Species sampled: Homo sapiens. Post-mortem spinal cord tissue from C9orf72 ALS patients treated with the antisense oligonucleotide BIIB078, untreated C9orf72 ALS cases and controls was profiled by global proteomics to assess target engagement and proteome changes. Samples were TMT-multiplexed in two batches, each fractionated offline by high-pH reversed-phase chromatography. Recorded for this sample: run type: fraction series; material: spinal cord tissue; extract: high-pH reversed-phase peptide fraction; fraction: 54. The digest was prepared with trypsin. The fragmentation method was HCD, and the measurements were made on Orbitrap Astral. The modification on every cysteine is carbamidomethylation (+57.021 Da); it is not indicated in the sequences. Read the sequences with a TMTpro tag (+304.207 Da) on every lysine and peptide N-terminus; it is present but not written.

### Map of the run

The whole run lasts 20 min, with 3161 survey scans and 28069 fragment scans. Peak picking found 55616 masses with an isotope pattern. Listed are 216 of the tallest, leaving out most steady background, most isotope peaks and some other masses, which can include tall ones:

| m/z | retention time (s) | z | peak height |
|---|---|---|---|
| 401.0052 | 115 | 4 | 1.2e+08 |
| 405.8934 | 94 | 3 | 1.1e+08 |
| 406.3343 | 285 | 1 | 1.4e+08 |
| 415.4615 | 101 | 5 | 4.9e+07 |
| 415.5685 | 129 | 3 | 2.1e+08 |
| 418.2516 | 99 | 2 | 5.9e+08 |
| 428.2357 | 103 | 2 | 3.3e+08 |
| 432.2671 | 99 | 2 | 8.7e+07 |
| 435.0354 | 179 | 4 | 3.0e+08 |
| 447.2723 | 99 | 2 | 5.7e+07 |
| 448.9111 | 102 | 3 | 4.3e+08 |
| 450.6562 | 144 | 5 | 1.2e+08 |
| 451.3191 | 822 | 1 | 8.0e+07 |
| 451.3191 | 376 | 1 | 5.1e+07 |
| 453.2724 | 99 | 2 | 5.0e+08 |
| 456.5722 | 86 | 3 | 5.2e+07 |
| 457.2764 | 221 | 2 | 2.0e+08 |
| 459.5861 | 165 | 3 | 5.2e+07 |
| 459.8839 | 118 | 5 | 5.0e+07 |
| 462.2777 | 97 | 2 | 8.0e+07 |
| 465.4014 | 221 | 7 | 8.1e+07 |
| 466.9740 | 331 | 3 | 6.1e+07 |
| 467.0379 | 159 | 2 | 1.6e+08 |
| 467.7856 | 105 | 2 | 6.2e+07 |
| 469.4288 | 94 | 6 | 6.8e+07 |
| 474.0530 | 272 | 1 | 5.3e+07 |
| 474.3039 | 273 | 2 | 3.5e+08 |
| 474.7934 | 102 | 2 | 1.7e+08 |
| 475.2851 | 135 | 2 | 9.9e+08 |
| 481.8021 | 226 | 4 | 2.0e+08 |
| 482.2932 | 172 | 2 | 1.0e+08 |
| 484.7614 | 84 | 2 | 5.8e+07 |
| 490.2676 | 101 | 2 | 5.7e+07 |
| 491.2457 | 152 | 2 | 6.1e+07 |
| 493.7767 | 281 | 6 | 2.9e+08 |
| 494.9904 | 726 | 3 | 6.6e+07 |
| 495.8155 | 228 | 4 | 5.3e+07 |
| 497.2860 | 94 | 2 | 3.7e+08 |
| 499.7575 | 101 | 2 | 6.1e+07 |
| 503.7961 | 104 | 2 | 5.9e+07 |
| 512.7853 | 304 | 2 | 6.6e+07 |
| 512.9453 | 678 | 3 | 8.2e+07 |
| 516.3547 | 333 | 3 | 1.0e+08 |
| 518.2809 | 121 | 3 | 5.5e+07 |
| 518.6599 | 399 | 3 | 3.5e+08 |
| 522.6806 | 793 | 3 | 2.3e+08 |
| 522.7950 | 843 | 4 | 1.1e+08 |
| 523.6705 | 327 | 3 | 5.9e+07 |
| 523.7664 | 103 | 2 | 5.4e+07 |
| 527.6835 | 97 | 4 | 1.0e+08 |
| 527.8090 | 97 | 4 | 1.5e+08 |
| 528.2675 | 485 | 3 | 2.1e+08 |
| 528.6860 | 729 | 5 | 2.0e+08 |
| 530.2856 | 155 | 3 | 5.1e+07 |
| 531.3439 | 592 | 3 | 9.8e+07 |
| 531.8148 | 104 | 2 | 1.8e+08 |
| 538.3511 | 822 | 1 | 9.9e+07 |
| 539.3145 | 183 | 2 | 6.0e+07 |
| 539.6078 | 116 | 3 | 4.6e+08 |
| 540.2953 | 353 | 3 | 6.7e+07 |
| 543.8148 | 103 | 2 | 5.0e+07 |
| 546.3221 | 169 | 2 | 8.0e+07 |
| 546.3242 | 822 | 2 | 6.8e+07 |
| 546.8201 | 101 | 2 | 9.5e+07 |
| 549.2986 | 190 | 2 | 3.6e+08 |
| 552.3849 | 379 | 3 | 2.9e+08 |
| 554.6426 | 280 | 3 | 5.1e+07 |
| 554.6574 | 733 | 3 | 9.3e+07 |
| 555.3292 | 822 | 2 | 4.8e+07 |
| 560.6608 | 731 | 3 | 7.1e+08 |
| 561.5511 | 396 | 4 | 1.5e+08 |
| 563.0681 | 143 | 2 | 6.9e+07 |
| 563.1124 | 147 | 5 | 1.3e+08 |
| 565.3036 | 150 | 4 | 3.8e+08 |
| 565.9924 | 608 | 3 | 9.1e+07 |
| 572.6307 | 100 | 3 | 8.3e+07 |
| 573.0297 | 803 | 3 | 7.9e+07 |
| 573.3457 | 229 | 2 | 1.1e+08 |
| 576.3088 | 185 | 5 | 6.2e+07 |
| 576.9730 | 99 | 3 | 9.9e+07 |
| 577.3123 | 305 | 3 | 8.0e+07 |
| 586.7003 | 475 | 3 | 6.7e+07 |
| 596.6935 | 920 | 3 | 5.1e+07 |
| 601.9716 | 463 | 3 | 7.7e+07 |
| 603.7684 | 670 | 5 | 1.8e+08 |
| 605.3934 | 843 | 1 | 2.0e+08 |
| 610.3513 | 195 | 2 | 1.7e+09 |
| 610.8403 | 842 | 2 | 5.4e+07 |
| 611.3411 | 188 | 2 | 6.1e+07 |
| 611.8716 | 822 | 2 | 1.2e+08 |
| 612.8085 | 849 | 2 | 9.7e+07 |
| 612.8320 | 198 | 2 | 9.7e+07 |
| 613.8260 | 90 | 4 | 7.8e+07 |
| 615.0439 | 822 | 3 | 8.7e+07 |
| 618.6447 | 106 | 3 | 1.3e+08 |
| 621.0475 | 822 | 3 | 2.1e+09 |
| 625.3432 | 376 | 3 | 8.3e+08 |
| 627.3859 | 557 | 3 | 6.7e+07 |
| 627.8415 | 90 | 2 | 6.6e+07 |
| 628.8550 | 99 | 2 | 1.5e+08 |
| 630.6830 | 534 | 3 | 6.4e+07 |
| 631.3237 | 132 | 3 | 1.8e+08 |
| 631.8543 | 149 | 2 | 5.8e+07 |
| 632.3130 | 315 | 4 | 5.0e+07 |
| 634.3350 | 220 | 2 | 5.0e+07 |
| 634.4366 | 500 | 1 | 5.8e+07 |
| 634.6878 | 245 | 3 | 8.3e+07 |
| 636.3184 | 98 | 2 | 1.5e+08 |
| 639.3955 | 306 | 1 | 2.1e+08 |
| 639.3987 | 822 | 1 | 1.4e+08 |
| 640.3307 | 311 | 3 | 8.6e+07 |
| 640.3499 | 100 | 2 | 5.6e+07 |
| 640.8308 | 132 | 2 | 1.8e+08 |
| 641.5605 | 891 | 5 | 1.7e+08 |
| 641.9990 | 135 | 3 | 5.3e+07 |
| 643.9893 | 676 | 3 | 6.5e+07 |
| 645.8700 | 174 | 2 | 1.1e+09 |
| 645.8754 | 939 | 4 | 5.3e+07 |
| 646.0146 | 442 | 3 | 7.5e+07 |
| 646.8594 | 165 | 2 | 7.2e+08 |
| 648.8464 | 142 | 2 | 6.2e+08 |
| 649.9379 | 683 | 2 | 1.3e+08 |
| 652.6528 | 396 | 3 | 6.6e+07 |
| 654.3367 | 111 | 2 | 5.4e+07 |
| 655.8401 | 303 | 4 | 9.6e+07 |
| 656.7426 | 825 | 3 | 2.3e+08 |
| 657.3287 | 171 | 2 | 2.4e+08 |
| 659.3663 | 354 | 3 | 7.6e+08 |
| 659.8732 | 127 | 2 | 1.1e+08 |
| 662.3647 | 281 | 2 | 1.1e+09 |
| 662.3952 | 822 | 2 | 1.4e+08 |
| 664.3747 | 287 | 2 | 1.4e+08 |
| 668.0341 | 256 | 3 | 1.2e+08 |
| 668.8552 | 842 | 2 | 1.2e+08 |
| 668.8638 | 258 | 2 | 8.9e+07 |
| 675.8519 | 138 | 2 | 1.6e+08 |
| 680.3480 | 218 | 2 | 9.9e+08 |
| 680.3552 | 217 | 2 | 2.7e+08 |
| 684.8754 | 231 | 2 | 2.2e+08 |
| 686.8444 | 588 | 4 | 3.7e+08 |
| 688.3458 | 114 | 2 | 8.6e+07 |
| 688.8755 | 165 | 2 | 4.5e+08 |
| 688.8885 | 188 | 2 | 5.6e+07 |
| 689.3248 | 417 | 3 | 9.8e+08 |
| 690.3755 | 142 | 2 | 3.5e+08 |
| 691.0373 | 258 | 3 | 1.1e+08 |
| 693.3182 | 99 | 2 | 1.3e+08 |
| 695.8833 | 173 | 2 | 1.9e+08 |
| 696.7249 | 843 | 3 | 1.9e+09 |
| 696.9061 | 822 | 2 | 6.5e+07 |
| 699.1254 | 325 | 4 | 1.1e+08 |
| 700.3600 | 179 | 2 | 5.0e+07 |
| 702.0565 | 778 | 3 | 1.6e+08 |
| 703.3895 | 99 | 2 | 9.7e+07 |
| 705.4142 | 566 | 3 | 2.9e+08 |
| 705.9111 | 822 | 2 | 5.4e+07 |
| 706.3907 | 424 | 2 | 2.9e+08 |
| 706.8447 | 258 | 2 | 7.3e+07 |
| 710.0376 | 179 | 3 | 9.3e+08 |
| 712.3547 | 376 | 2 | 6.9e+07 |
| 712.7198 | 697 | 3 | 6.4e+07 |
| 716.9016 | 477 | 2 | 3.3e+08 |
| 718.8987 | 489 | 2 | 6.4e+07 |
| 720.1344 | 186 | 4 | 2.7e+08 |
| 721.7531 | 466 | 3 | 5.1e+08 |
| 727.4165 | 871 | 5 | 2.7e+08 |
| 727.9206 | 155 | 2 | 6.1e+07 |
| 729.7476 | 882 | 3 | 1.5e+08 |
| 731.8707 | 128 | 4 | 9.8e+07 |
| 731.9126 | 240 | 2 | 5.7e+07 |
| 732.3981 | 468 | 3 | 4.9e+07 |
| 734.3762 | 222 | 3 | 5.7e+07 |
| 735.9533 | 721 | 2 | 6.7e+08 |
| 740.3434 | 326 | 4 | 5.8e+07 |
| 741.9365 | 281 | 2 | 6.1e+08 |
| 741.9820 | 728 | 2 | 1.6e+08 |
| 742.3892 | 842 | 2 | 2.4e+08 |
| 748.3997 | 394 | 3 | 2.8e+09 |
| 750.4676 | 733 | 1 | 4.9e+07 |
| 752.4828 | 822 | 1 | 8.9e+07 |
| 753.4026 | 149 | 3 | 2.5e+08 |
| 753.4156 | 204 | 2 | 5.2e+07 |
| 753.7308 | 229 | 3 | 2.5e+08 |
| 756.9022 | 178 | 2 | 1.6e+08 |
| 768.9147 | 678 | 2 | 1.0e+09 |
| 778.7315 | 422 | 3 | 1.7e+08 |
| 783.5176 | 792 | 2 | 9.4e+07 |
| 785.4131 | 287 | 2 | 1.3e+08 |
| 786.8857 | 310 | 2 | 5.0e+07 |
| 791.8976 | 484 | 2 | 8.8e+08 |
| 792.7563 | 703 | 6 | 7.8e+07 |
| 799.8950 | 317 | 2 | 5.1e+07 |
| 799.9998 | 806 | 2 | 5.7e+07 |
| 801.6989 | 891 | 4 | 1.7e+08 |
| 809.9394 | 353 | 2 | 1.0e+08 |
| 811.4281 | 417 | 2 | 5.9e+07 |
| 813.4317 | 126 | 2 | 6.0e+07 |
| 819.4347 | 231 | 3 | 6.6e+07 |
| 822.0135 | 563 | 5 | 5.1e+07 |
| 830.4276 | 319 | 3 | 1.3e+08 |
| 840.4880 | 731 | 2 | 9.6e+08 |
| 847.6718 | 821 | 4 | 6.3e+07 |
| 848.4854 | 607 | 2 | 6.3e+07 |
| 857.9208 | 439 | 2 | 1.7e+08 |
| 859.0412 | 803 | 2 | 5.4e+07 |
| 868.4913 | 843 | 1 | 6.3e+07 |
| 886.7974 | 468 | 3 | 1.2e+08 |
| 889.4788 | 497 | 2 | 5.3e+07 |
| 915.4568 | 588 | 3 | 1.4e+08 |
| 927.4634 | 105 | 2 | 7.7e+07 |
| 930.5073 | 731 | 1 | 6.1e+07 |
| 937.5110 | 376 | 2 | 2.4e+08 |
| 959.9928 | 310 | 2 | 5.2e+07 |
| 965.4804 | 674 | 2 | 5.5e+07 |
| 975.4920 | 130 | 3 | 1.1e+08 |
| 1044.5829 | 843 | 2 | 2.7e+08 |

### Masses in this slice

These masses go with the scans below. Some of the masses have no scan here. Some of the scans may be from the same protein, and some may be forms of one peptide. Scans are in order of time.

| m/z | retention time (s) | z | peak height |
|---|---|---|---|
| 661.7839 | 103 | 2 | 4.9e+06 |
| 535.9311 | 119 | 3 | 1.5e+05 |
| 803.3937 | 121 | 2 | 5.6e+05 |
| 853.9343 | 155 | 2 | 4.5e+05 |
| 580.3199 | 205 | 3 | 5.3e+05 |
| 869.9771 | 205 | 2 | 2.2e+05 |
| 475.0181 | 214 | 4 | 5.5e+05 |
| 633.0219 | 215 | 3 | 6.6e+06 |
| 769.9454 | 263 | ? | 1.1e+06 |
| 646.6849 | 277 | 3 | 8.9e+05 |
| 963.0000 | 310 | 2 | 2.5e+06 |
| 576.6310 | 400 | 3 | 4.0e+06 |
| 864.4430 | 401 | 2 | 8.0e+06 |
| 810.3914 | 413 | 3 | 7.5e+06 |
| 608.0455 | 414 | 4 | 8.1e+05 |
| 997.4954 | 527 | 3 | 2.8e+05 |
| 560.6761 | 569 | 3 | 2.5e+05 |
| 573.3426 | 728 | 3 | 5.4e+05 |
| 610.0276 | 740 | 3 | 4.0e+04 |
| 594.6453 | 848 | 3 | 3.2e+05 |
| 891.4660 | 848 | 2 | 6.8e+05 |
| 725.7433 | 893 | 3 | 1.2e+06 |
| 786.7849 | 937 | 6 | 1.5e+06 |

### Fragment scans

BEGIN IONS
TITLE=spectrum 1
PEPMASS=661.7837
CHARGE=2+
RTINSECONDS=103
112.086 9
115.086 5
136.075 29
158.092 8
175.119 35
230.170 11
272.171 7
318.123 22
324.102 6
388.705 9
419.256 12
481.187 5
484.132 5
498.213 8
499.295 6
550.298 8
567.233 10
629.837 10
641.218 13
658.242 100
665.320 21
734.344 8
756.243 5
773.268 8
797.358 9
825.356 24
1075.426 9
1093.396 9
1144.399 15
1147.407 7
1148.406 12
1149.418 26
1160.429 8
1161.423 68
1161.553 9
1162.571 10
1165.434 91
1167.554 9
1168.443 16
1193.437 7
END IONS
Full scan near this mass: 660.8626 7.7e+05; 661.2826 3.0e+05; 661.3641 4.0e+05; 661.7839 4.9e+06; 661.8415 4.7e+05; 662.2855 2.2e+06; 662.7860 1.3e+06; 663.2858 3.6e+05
Proposed sequence: NMDCYCR 99%
From: Neutrophil defensin 3 (DEFA3, P59666)
Ions assigned: 112.086: imm R-NH3, 136.075: imm Y, 158.092: y1-NH3, 175.119: y1, 318.123: y2-NH3, 324.102: internal-CY, 419.256: b1, 481.187: y3-NH3, 484.132: internal-CYC, 498.213: y3, 550.298: b2, 641.218: y4-NH3, 658.242: y4, 665.320: b3, 756.243: y5-NH3, 773.268: y5, 797.358: a4, 825.356: b4

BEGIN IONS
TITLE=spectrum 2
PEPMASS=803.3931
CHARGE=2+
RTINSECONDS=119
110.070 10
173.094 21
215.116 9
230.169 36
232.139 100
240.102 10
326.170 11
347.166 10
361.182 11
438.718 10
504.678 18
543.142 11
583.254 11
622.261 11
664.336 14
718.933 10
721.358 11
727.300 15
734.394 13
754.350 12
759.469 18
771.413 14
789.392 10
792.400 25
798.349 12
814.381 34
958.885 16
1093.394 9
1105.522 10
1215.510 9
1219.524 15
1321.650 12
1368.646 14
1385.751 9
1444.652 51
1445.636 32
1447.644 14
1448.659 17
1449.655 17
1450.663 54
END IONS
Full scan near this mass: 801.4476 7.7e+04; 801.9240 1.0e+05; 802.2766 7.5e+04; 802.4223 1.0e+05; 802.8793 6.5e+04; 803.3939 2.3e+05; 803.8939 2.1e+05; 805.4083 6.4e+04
Proposed sequence: ACQGAPCPIDGR 90%
From: Thrombospondin-2 (THBS2, P35442)
Ions assigned: 215.116: y2-NH3, 232.139: y2, 326.170: internal-PID, 347.166: y3, 583.254: internal-PCPID, 664.336: b3, 721.358: b4, 792.400: b5, 814.381: y7

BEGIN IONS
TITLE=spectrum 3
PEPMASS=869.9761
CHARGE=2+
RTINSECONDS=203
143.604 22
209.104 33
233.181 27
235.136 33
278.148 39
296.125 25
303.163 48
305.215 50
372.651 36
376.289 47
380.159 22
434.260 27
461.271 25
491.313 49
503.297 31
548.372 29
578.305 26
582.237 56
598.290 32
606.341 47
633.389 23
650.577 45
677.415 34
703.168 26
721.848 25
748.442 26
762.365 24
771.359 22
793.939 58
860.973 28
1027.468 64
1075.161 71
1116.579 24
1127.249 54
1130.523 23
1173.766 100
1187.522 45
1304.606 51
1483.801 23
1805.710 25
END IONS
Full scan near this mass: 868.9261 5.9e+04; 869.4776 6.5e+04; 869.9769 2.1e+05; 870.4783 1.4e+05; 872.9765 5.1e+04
Proposed sequence: VSDINDNEPK 90%
From: Cadherin-19 (CDH19, Q9H159)
Ions assigned: 305.215: intact tag, 376.289: a1, 491.313: b2, 548.372: y2, 606.341: b3, 677.415: y3, 860.973: precursor-H2O++, 1116.579: y7-NH3

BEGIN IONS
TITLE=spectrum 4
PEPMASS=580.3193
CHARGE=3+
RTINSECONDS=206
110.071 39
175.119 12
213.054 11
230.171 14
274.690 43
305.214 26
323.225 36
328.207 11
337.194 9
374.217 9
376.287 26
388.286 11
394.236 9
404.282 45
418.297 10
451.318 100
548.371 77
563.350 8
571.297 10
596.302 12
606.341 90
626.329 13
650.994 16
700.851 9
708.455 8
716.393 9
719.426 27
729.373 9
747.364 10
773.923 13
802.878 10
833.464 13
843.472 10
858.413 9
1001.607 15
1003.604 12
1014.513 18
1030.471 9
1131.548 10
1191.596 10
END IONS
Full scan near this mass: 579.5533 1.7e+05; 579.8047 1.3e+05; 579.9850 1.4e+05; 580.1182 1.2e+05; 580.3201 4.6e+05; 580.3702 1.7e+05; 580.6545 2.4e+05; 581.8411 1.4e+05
Proposed sequence: VSDINDNEPK 99%
From: Cadherin-19 (CDH19, Q9H159)
Ions assigned: 274.690: y2++, 305.214: intact tag, 376.287: a1, 404.282: b1, 451.318: y1, 548.371: y2, 606.341: b3, 719.426: b4, 833.464: b5

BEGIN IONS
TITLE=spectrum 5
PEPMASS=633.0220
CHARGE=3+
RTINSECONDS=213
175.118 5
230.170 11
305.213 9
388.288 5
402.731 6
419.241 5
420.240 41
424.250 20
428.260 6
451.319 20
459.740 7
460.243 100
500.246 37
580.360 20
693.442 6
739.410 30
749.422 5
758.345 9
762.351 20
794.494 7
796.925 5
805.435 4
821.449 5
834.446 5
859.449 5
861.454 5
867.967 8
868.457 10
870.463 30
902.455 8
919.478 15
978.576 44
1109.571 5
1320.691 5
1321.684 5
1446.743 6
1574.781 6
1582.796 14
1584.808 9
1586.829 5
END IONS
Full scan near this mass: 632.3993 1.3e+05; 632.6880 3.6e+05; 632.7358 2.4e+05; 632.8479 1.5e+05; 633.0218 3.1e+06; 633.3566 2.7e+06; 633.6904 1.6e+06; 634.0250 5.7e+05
Proposed sequence: DLRDDPSTIEK 99%
From: Cell division control protein 42 homolog (CDC42, P60953)
Ions assigned: 305.213: intact tag, 402.731: b4++, 420.240: b1, 451.319: y1, 460.243: b5++, 500.246: internal-LRDD, 580.360: y2, 693.442: y3, 739.410: y10++, 794.494: y4, 902.455: b5-NH3, 919.478: b5, 978.576: y6, 1446.743: b10

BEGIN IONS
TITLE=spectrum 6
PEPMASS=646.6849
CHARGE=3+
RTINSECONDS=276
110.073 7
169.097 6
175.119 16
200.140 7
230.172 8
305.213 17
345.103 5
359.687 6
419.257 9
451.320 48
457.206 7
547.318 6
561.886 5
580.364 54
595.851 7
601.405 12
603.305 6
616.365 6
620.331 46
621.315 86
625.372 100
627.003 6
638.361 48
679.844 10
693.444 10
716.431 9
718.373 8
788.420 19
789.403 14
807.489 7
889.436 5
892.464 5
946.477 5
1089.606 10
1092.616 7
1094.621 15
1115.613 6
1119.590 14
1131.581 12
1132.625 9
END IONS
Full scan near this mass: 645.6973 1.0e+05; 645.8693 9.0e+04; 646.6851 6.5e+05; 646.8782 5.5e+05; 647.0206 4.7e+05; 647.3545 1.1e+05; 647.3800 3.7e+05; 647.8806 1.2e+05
Proposed sequence: NSN(+0.98)PALNDNLEK 90%
From: Chloride intracellular channel protein 1 (CLIC1, O00299)
Ions assigned: 305.213: intact tag, 419.257: b1, 451.320: y1, 457.206: internal-LNDN, 580.364: y2, 603.305: b3-H2O, 621.315: b3, 693.444: y3, 718.373: b4, 789.403: b5, 807.489: y4, 1132.625: y7-NH3

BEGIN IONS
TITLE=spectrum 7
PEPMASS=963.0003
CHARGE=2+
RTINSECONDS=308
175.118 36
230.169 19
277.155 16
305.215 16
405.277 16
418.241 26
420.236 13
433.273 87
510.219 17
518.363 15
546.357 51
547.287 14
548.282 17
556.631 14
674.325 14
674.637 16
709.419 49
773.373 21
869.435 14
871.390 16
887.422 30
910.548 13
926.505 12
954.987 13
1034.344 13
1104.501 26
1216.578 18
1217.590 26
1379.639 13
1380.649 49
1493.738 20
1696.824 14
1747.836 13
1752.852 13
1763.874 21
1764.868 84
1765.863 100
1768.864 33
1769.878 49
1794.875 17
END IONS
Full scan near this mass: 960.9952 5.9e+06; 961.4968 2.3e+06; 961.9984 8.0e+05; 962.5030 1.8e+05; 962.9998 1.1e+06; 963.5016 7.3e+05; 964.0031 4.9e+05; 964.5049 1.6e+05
Proposed sequence: QIYLSENPEETAAR 99%
From: DCC-interacting protein 13-alpha (APPL1, Q9UKG1)
Ions assigned: 175.118: y1, 305.215: intact tag, 405.277: a1, 418.241: y4, 433.273: b1, 518.363: a2, 546.357: b2, 547.287: y5, 709.419: b3, 773.373: y7, 887.422: y8, 1216.578: y11, 1217.590: y11 iso1, 1379.639: y12

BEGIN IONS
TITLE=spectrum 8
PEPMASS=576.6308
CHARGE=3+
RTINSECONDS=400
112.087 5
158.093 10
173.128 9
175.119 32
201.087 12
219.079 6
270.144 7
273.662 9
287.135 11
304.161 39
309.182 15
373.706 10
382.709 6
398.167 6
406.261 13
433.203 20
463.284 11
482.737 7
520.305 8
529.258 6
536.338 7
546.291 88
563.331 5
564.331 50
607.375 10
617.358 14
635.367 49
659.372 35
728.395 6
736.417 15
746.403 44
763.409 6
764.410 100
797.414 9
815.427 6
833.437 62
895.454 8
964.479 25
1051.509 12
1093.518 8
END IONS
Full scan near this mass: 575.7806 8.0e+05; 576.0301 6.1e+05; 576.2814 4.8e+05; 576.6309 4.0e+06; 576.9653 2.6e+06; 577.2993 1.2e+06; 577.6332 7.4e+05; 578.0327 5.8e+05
Proposed sequence: TGTAEMSSILEER 99%
From: ATP synthase F(1) complex subunit alpha, mitochondrial (ATP5F1A, P25705)
Ions assigned: 112.087: imm R-NH3, 158.093: y1-NH3, 175.119: y1, 201.087: internal-AE, 219.079: internal-MS, 287.135: y2-NH3, 304.161: y2, 373.706: y6++, 406.261: b1, 433.203: y3, 463.284: b2, 482.737: y8++, 529.258: y4-NH3, 536.338: a3, 546.291: y4, 564.331: b3, 607.375: a4, 617.358: b4-H2O, 635.367: b4, 659.372: y5, 728.395: y6-H2O, 736.417: a5, 746.403: y6, 764.410: b5, 815.427: y7-H2O, 833.437: y7, 895.454: b6, 964.479: y8, 1051.509: b8-H2O, 1093.518: y9

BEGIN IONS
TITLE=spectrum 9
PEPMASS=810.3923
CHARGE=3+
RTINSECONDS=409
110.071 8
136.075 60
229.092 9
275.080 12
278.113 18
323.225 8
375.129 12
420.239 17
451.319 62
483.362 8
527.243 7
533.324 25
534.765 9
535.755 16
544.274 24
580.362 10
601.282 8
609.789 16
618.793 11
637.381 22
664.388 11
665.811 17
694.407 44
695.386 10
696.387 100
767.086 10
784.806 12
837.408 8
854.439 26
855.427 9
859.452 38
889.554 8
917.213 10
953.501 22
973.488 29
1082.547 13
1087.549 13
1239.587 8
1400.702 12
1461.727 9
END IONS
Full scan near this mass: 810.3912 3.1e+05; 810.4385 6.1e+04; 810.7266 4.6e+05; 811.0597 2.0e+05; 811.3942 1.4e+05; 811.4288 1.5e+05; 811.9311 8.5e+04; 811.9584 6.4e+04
Proposed sequence: DIYYNNMEEVCGGEK 99%
From: Atlastin-3 (ATL3, Q6DD88)
Ions assigned: 136.075: imm Y, 229.092: internal-NN, 275.080: internal-CGG, 278.113: internal-YN, 420.239: b1, 451.319: y1, 533.324: b2, 580.362: y2, 637.381: y3, 694.407: y4, 696.387: b3, 837.408: y5-NH3, 854.439: y5, 859.452: b4, 953.501: y6, 973.488: b5, 1082.547: y7, 1087.549: b6

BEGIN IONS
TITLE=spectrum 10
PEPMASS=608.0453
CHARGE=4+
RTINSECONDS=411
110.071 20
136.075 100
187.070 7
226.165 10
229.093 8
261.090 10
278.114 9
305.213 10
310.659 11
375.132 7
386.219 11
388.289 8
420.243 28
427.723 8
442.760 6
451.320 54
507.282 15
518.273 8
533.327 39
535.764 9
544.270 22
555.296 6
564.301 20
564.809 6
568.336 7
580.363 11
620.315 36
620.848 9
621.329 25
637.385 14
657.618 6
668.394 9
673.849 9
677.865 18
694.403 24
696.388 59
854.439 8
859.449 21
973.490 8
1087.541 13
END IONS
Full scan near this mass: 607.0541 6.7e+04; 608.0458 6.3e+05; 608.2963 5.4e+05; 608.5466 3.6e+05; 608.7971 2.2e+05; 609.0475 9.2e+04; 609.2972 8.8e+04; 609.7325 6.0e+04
The same neutral mass as scan 9, in a different charge state and at about the same time. The peaks in common include that scan's b4, b5, b6, y1, y2, y3, y4 and y5.
Proposed sequence: DIYYNNMEEVCGGEK 99%
From: Atlastin-3 (ATL3, Q6DD88)
Ions assigned: 136.075: imm Y, 187.070: internal-GE, 226.165: y1++, 229.093: internal-NN, 261.090: internal-ME, 278.114: internal-YN, 305.213: intact tag, 375.132: internal-NME, 420.243: b1, 427.723: y5++, 451.320: y1, 533.327: b2, 580.363: y2, 637.385: y3, 668.394: a3, 694.403: y4, 696.388: b3, 854.439: y5, 859.449: b4, 973.490: b5, 1087.541: b6

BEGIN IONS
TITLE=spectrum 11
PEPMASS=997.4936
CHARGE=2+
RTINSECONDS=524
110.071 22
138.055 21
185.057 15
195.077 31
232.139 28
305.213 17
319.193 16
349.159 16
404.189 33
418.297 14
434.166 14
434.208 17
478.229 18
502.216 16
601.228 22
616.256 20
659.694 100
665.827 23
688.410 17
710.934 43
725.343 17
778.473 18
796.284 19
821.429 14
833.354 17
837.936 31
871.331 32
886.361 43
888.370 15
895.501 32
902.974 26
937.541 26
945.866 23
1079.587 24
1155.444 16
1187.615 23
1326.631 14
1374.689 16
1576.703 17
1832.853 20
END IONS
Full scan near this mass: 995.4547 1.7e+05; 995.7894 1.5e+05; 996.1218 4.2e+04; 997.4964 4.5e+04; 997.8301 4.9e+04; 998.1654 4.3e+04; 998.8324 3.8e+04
Proposed sequence: LVFNPDQEDLDGDGR 90%
From: Thrombospondin-2 (THBS2, P35442)
Ions assigned: 232.139: y2, 305.213: intact tag, 404.189: y4, 418.297: b1, 778.473: b4, 1576.703: y14

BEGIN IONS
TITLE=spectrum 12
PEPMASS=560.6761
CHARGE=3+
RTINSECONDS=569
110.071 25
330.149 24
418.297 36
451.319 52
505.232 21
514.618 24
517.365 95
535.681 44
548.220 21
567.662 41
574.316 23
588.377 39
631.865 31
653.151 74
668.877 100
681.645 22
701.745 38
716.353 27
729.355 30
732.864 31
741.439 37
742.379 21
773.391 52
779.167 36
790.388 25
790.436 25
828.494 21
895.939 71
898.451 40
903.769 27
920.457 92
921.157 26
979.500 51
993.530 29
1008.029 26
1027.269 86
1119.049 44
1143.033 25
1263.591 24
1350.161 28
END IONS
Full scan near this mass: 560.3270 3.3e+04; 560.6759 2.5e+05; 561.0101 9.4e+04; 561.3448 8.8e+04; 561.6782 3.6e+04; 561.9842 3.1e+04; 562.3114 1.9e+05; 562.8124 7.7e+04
Proposed sequence: LVPMTVFHK 99%
From: Prolyl endopeptidase-like (PREPL, Q4J6C6)
Ions assigned: 110.071: imm H, 418.297: b1, 451.319: y1, 517.365: b2, 588.377: y2, 631.865: y8++, 828.494: b5-H2O

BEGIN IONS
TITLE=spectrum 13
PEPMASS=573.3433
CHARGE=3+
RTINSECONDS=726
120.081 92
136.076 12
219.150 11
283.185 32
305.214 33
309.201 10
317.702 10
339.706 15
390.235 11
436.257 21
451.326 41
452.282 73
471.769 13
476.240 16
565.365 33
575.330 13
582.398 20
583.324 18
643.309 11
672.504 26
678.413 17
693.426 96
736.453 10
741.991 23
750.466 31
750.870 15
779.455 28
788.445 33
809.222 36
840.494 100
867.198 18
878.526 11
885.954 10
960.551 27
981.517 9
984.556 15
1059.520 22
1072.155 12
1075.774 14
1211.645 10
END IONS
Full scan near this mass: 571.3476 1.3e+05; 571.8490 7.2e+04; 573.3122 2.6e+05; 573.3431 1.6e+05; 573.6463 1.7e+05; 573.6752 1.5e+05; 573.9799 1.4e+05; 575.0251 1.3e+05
Proposed sequence: FLTINIM(+15.99)NK 95%
From: Prolyl endopeptidase-like (PREPL, Q4J6C6)
Ions assigned: 120.081: imm F, 283.185: y2++, 305.214: intact tag, 451.326: y1, 452.282: b1, 565.365: b2

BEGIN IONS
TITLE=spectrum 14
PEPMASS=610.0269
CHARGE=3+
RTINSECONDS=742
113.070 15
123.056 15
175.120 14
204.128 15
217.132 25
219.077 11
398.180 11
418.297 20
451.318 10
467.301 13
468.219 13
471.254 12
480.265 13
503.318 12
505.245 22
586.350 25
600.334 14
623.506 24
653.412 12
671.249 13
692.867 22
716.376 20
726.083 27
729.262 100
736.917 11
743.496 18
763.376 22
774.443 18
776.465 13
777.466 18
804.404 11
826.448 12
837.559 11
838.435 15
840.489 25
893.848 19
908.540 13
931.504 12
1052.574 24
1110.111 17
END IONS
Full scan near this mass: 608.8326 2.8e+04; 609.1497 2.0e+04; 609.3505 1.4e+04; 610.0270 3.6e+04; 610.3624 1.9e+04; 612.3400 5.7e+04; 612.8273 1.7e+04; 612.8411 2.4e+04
Proposed sequence: IMINILQSCK 90%
From: FAST kinase domain-containing protein 2, mitochondrial (FASTKD2, Q9NYY8)
Ions assigned: 418.297: b1, 451.318: y1, 776.465: b4, 826.448: y4

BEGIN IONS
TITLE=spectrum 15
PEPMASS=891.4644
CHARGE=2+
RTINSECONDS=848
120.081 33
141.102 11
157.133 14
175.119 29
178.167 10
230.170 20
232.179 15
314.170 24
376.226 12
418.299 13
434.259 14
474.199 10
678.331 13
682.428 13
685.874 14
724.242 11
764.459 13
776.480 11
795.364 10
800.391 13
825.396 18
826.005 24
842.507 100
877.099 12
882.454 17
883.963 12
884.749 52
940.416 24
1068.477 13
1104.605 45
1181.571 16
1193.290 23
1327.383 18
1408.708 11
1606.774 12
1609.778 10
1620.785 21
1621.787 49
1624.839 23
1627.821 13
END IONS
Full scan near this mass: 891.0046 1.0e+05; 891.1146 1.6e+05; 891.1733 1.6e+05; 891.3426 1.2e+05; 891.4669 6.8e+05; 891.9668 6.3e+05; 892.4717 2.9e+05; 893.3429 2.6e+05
Proposed sequence: EEDFDQLLEALR 99%
From: Paladin (PALD1, Q9ULE6)
Ions assigned: 120.081: imm F, 175.119: y1, 314.170: internal-LEA, 434.259: b1, 678.331: b3, 825.396: b4, 842.507: y7, 882.454: precursor-H2O++, 940.416: b5, 1068.477: b6, 1104.605: y9, 1181.571: b7

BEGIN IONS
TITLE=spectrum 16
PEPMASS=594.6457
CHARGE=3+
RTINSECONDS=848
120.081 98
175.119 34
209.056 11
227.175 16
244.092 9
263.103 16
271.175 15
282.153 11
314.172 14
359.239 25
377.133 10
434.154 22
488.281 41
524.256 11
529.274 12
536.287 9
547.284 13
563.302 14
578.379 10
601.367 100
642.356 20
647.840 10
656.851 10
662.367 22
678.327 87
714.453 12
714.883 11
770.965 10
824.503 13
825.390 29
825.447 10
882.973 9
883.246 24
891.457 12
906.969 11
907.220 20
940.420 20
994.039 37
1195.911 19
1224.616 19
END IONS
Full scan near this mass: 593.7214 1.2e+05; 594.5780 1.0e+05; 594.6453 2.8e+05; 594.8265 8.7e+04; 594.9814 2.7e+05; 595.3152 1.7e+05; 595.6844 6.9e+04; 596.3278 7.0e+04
Same neutral mass as scan 15, at another charge and at about the same time. Shared peaks include that scan's b3, b4, b5 and y1.
Proposed sequence: EEDFDQLLEALR 99%
From: Paladin (PALD1, Q9ULE6)
Ions assigned: 120.081: imm F, 175.119: y1, 227.175: internal-LL, 244.092: internal-DQ, 263.103: internal-DF, 271.175: y2-NH3, 314.172: internal-LEA, 359.239: y3, 488.281: y4, 563.302: b2, 601.367: y5, 678.327: b3, 714.453: y6, 824.503: y7-H2O, 825.390: b4, 940.420: b5

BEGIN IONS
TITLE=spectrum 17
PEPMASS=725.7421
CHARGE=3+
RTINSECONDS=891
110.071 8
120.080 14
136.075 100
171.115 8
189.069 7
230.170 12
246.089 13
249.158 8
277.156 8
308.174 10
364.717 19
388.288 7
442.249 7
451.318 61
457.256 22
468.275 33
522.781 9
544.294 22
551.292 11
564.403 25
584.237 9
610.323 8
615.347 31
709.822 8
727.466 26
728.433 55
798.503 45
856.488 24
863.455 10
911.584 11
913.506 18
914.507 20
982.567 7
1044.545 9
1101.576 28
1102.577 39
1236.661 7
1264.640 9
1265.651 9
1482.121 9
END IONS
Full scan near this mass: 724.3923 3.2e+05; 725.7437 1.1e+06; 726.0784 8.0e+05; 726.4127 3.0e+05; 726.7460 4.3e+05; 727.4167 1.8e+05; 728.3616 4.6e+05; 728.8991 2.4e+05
Proposed sequence: YFLQGMGYIAYLK 99%
From: Protein NDRG4 (NDRG4, Q9ULP0)
Ions assigned: 120.080: imm F, 136.075: imm Y, 189.069: internal-GM, 246.089: internal-GMG, 249.158: internal-YI-CO, 277.156: internal-YI, 451.318: y1, 468.275: b1, 564.403: y2, 615.347: b2, 727.466: y3, 728.433: b3, 798.503: y4, 856.488: b4, 911.584: y5, 913.506: b5, 914.507: b5 iso1, 1044.545: b6, 1101.576: b7, 1102.577: b7 iso1, 1264.640: b8, 1265.651: b8 iso1

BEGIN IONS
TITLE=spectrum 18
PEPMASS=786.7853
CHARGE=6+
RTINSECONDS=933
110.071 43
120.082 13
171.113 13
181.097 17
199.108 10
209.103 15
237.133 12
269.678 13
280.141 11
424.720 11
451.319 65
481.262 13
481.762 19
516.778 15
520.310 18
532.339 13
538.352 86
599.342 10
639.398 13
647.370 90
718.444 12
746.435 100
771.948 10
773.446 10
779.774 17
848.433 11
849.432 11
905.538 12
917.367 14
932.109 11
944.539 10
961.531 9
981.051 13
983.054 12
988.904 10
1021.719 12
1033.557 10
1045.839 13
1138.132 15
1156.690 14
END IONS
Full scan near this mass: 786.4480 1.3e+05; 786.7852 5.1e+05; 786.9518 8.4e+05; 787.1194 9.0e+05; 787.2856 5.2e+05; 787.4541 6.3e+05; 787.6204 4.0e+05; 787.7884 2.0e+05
Proposed sequence: QVDVPTLTGAFGILAAHVPTLQVLRPGLVVVHAEDGTTSK 60%; something else 40%
From: ATP synthase F(1) complex subunit delta, mitochondrial (ATP5F1D, P30049), if the peptide is right
Ions assigned: 110.071: imm H, 120.082: imm F, 171.113: internal-GI, 181.097: internal-PT-H2O, 199.108: internal-PT, 209.103: internal-AH, 237.133: internal-HV, 269.678: y2++, 280.141: internal-AAH, 451.319: y1, 532.339: b2, 538.352: y2, 639.398: y3, 647.370: b3, 718.444: a4, 746.435: b4, 944.539: b6, 1138.132: b20-H2O++

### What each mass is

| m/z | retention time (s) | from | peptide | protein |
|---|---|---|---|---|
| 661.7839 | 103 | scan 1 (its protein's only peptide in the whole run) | NMDCYCR | DEFA3 (rests on one peptide) |
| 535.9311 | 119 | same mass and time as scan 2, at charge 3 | ACQGAPCPIDGR | THBS2 |
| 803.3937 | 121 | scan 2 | ACQGAPCPIDGR | THBS2 |
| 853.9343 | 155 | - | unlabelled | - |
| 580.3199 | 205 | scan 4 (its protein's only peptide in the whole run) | VSDINDNEPK | CDH19 (rests on one peptide) |
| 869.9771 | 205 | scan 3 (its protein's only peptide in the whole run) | VSDINDNEPK | CDH19 (rests on one peptide) |
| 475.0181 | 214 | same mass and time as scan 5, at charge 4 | DLRDDPSTIEK | CDC42 |
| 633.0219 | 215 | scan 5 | DLRDDPSTIEK | CDC42 |
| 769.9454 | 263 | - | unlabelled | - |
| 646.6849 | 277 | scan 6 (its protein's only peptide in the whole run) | NSN(+0.98)PALNDNLEK | CLIC1 (rests on one peptide) |
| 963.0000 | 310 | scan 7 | QIYLSENPEETAAR | APPL1 |
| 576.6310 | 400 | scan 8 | TGTAEMSSILEER | ATP5F1A |
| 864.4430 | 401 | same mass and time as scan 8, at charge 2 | TGTAEMSSILEER | ATP5F1A |
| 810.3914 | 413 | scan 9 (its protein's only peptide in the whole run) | DIYYNNMEEVCGGEK | ATL3 (rests on one peptide) |
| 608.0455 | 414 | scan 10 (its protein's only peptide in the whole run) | DIYYNNMEEVCGGEK | ATL3 (rests on one peptide) |
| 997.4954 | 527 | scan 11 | LVFNPDQEDLDGDGR | THBS2 |
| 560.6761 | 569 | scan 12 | LVPMTVFHK | PREPL |
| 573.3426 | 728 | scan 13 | FLTINIM(+15.99)NK | PREPL |
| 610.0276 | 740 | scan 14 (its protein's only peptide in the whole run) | IMINILQSCK | FASTKD2 (rests on one peptide) |
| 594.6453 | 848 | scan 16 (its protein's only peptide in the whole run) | EEDFDQLLEALR | PALD1 (rests on one peptide) |
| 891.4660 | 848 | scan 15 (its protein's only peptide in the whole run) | EEDFDQLLEALR | PALD1 (rests on one peptide) |
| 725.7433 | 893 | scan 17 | YFLQGMGYIAYLK | NDRG4 |
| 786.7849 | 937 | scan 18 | QVDVPTLTGAFGILAAHVPTLQVLRPGLVVVHAEDGTTSK (uncertain) | ATP5F1D, if the peptide is right |

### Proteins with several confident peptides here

- Scans 2 and 11: 2 peptides of Thrombospondin-2 (THBS2, P35442). These scans cover residues 485-496 and 914-928 of its 1172 residues.
- Scans 12 and 13: 2 peptides of Prolyl endopeptidase-like (PREPL, Q4J6C6). These scans cover residues 264-272 and 455-463 of its 727 residues.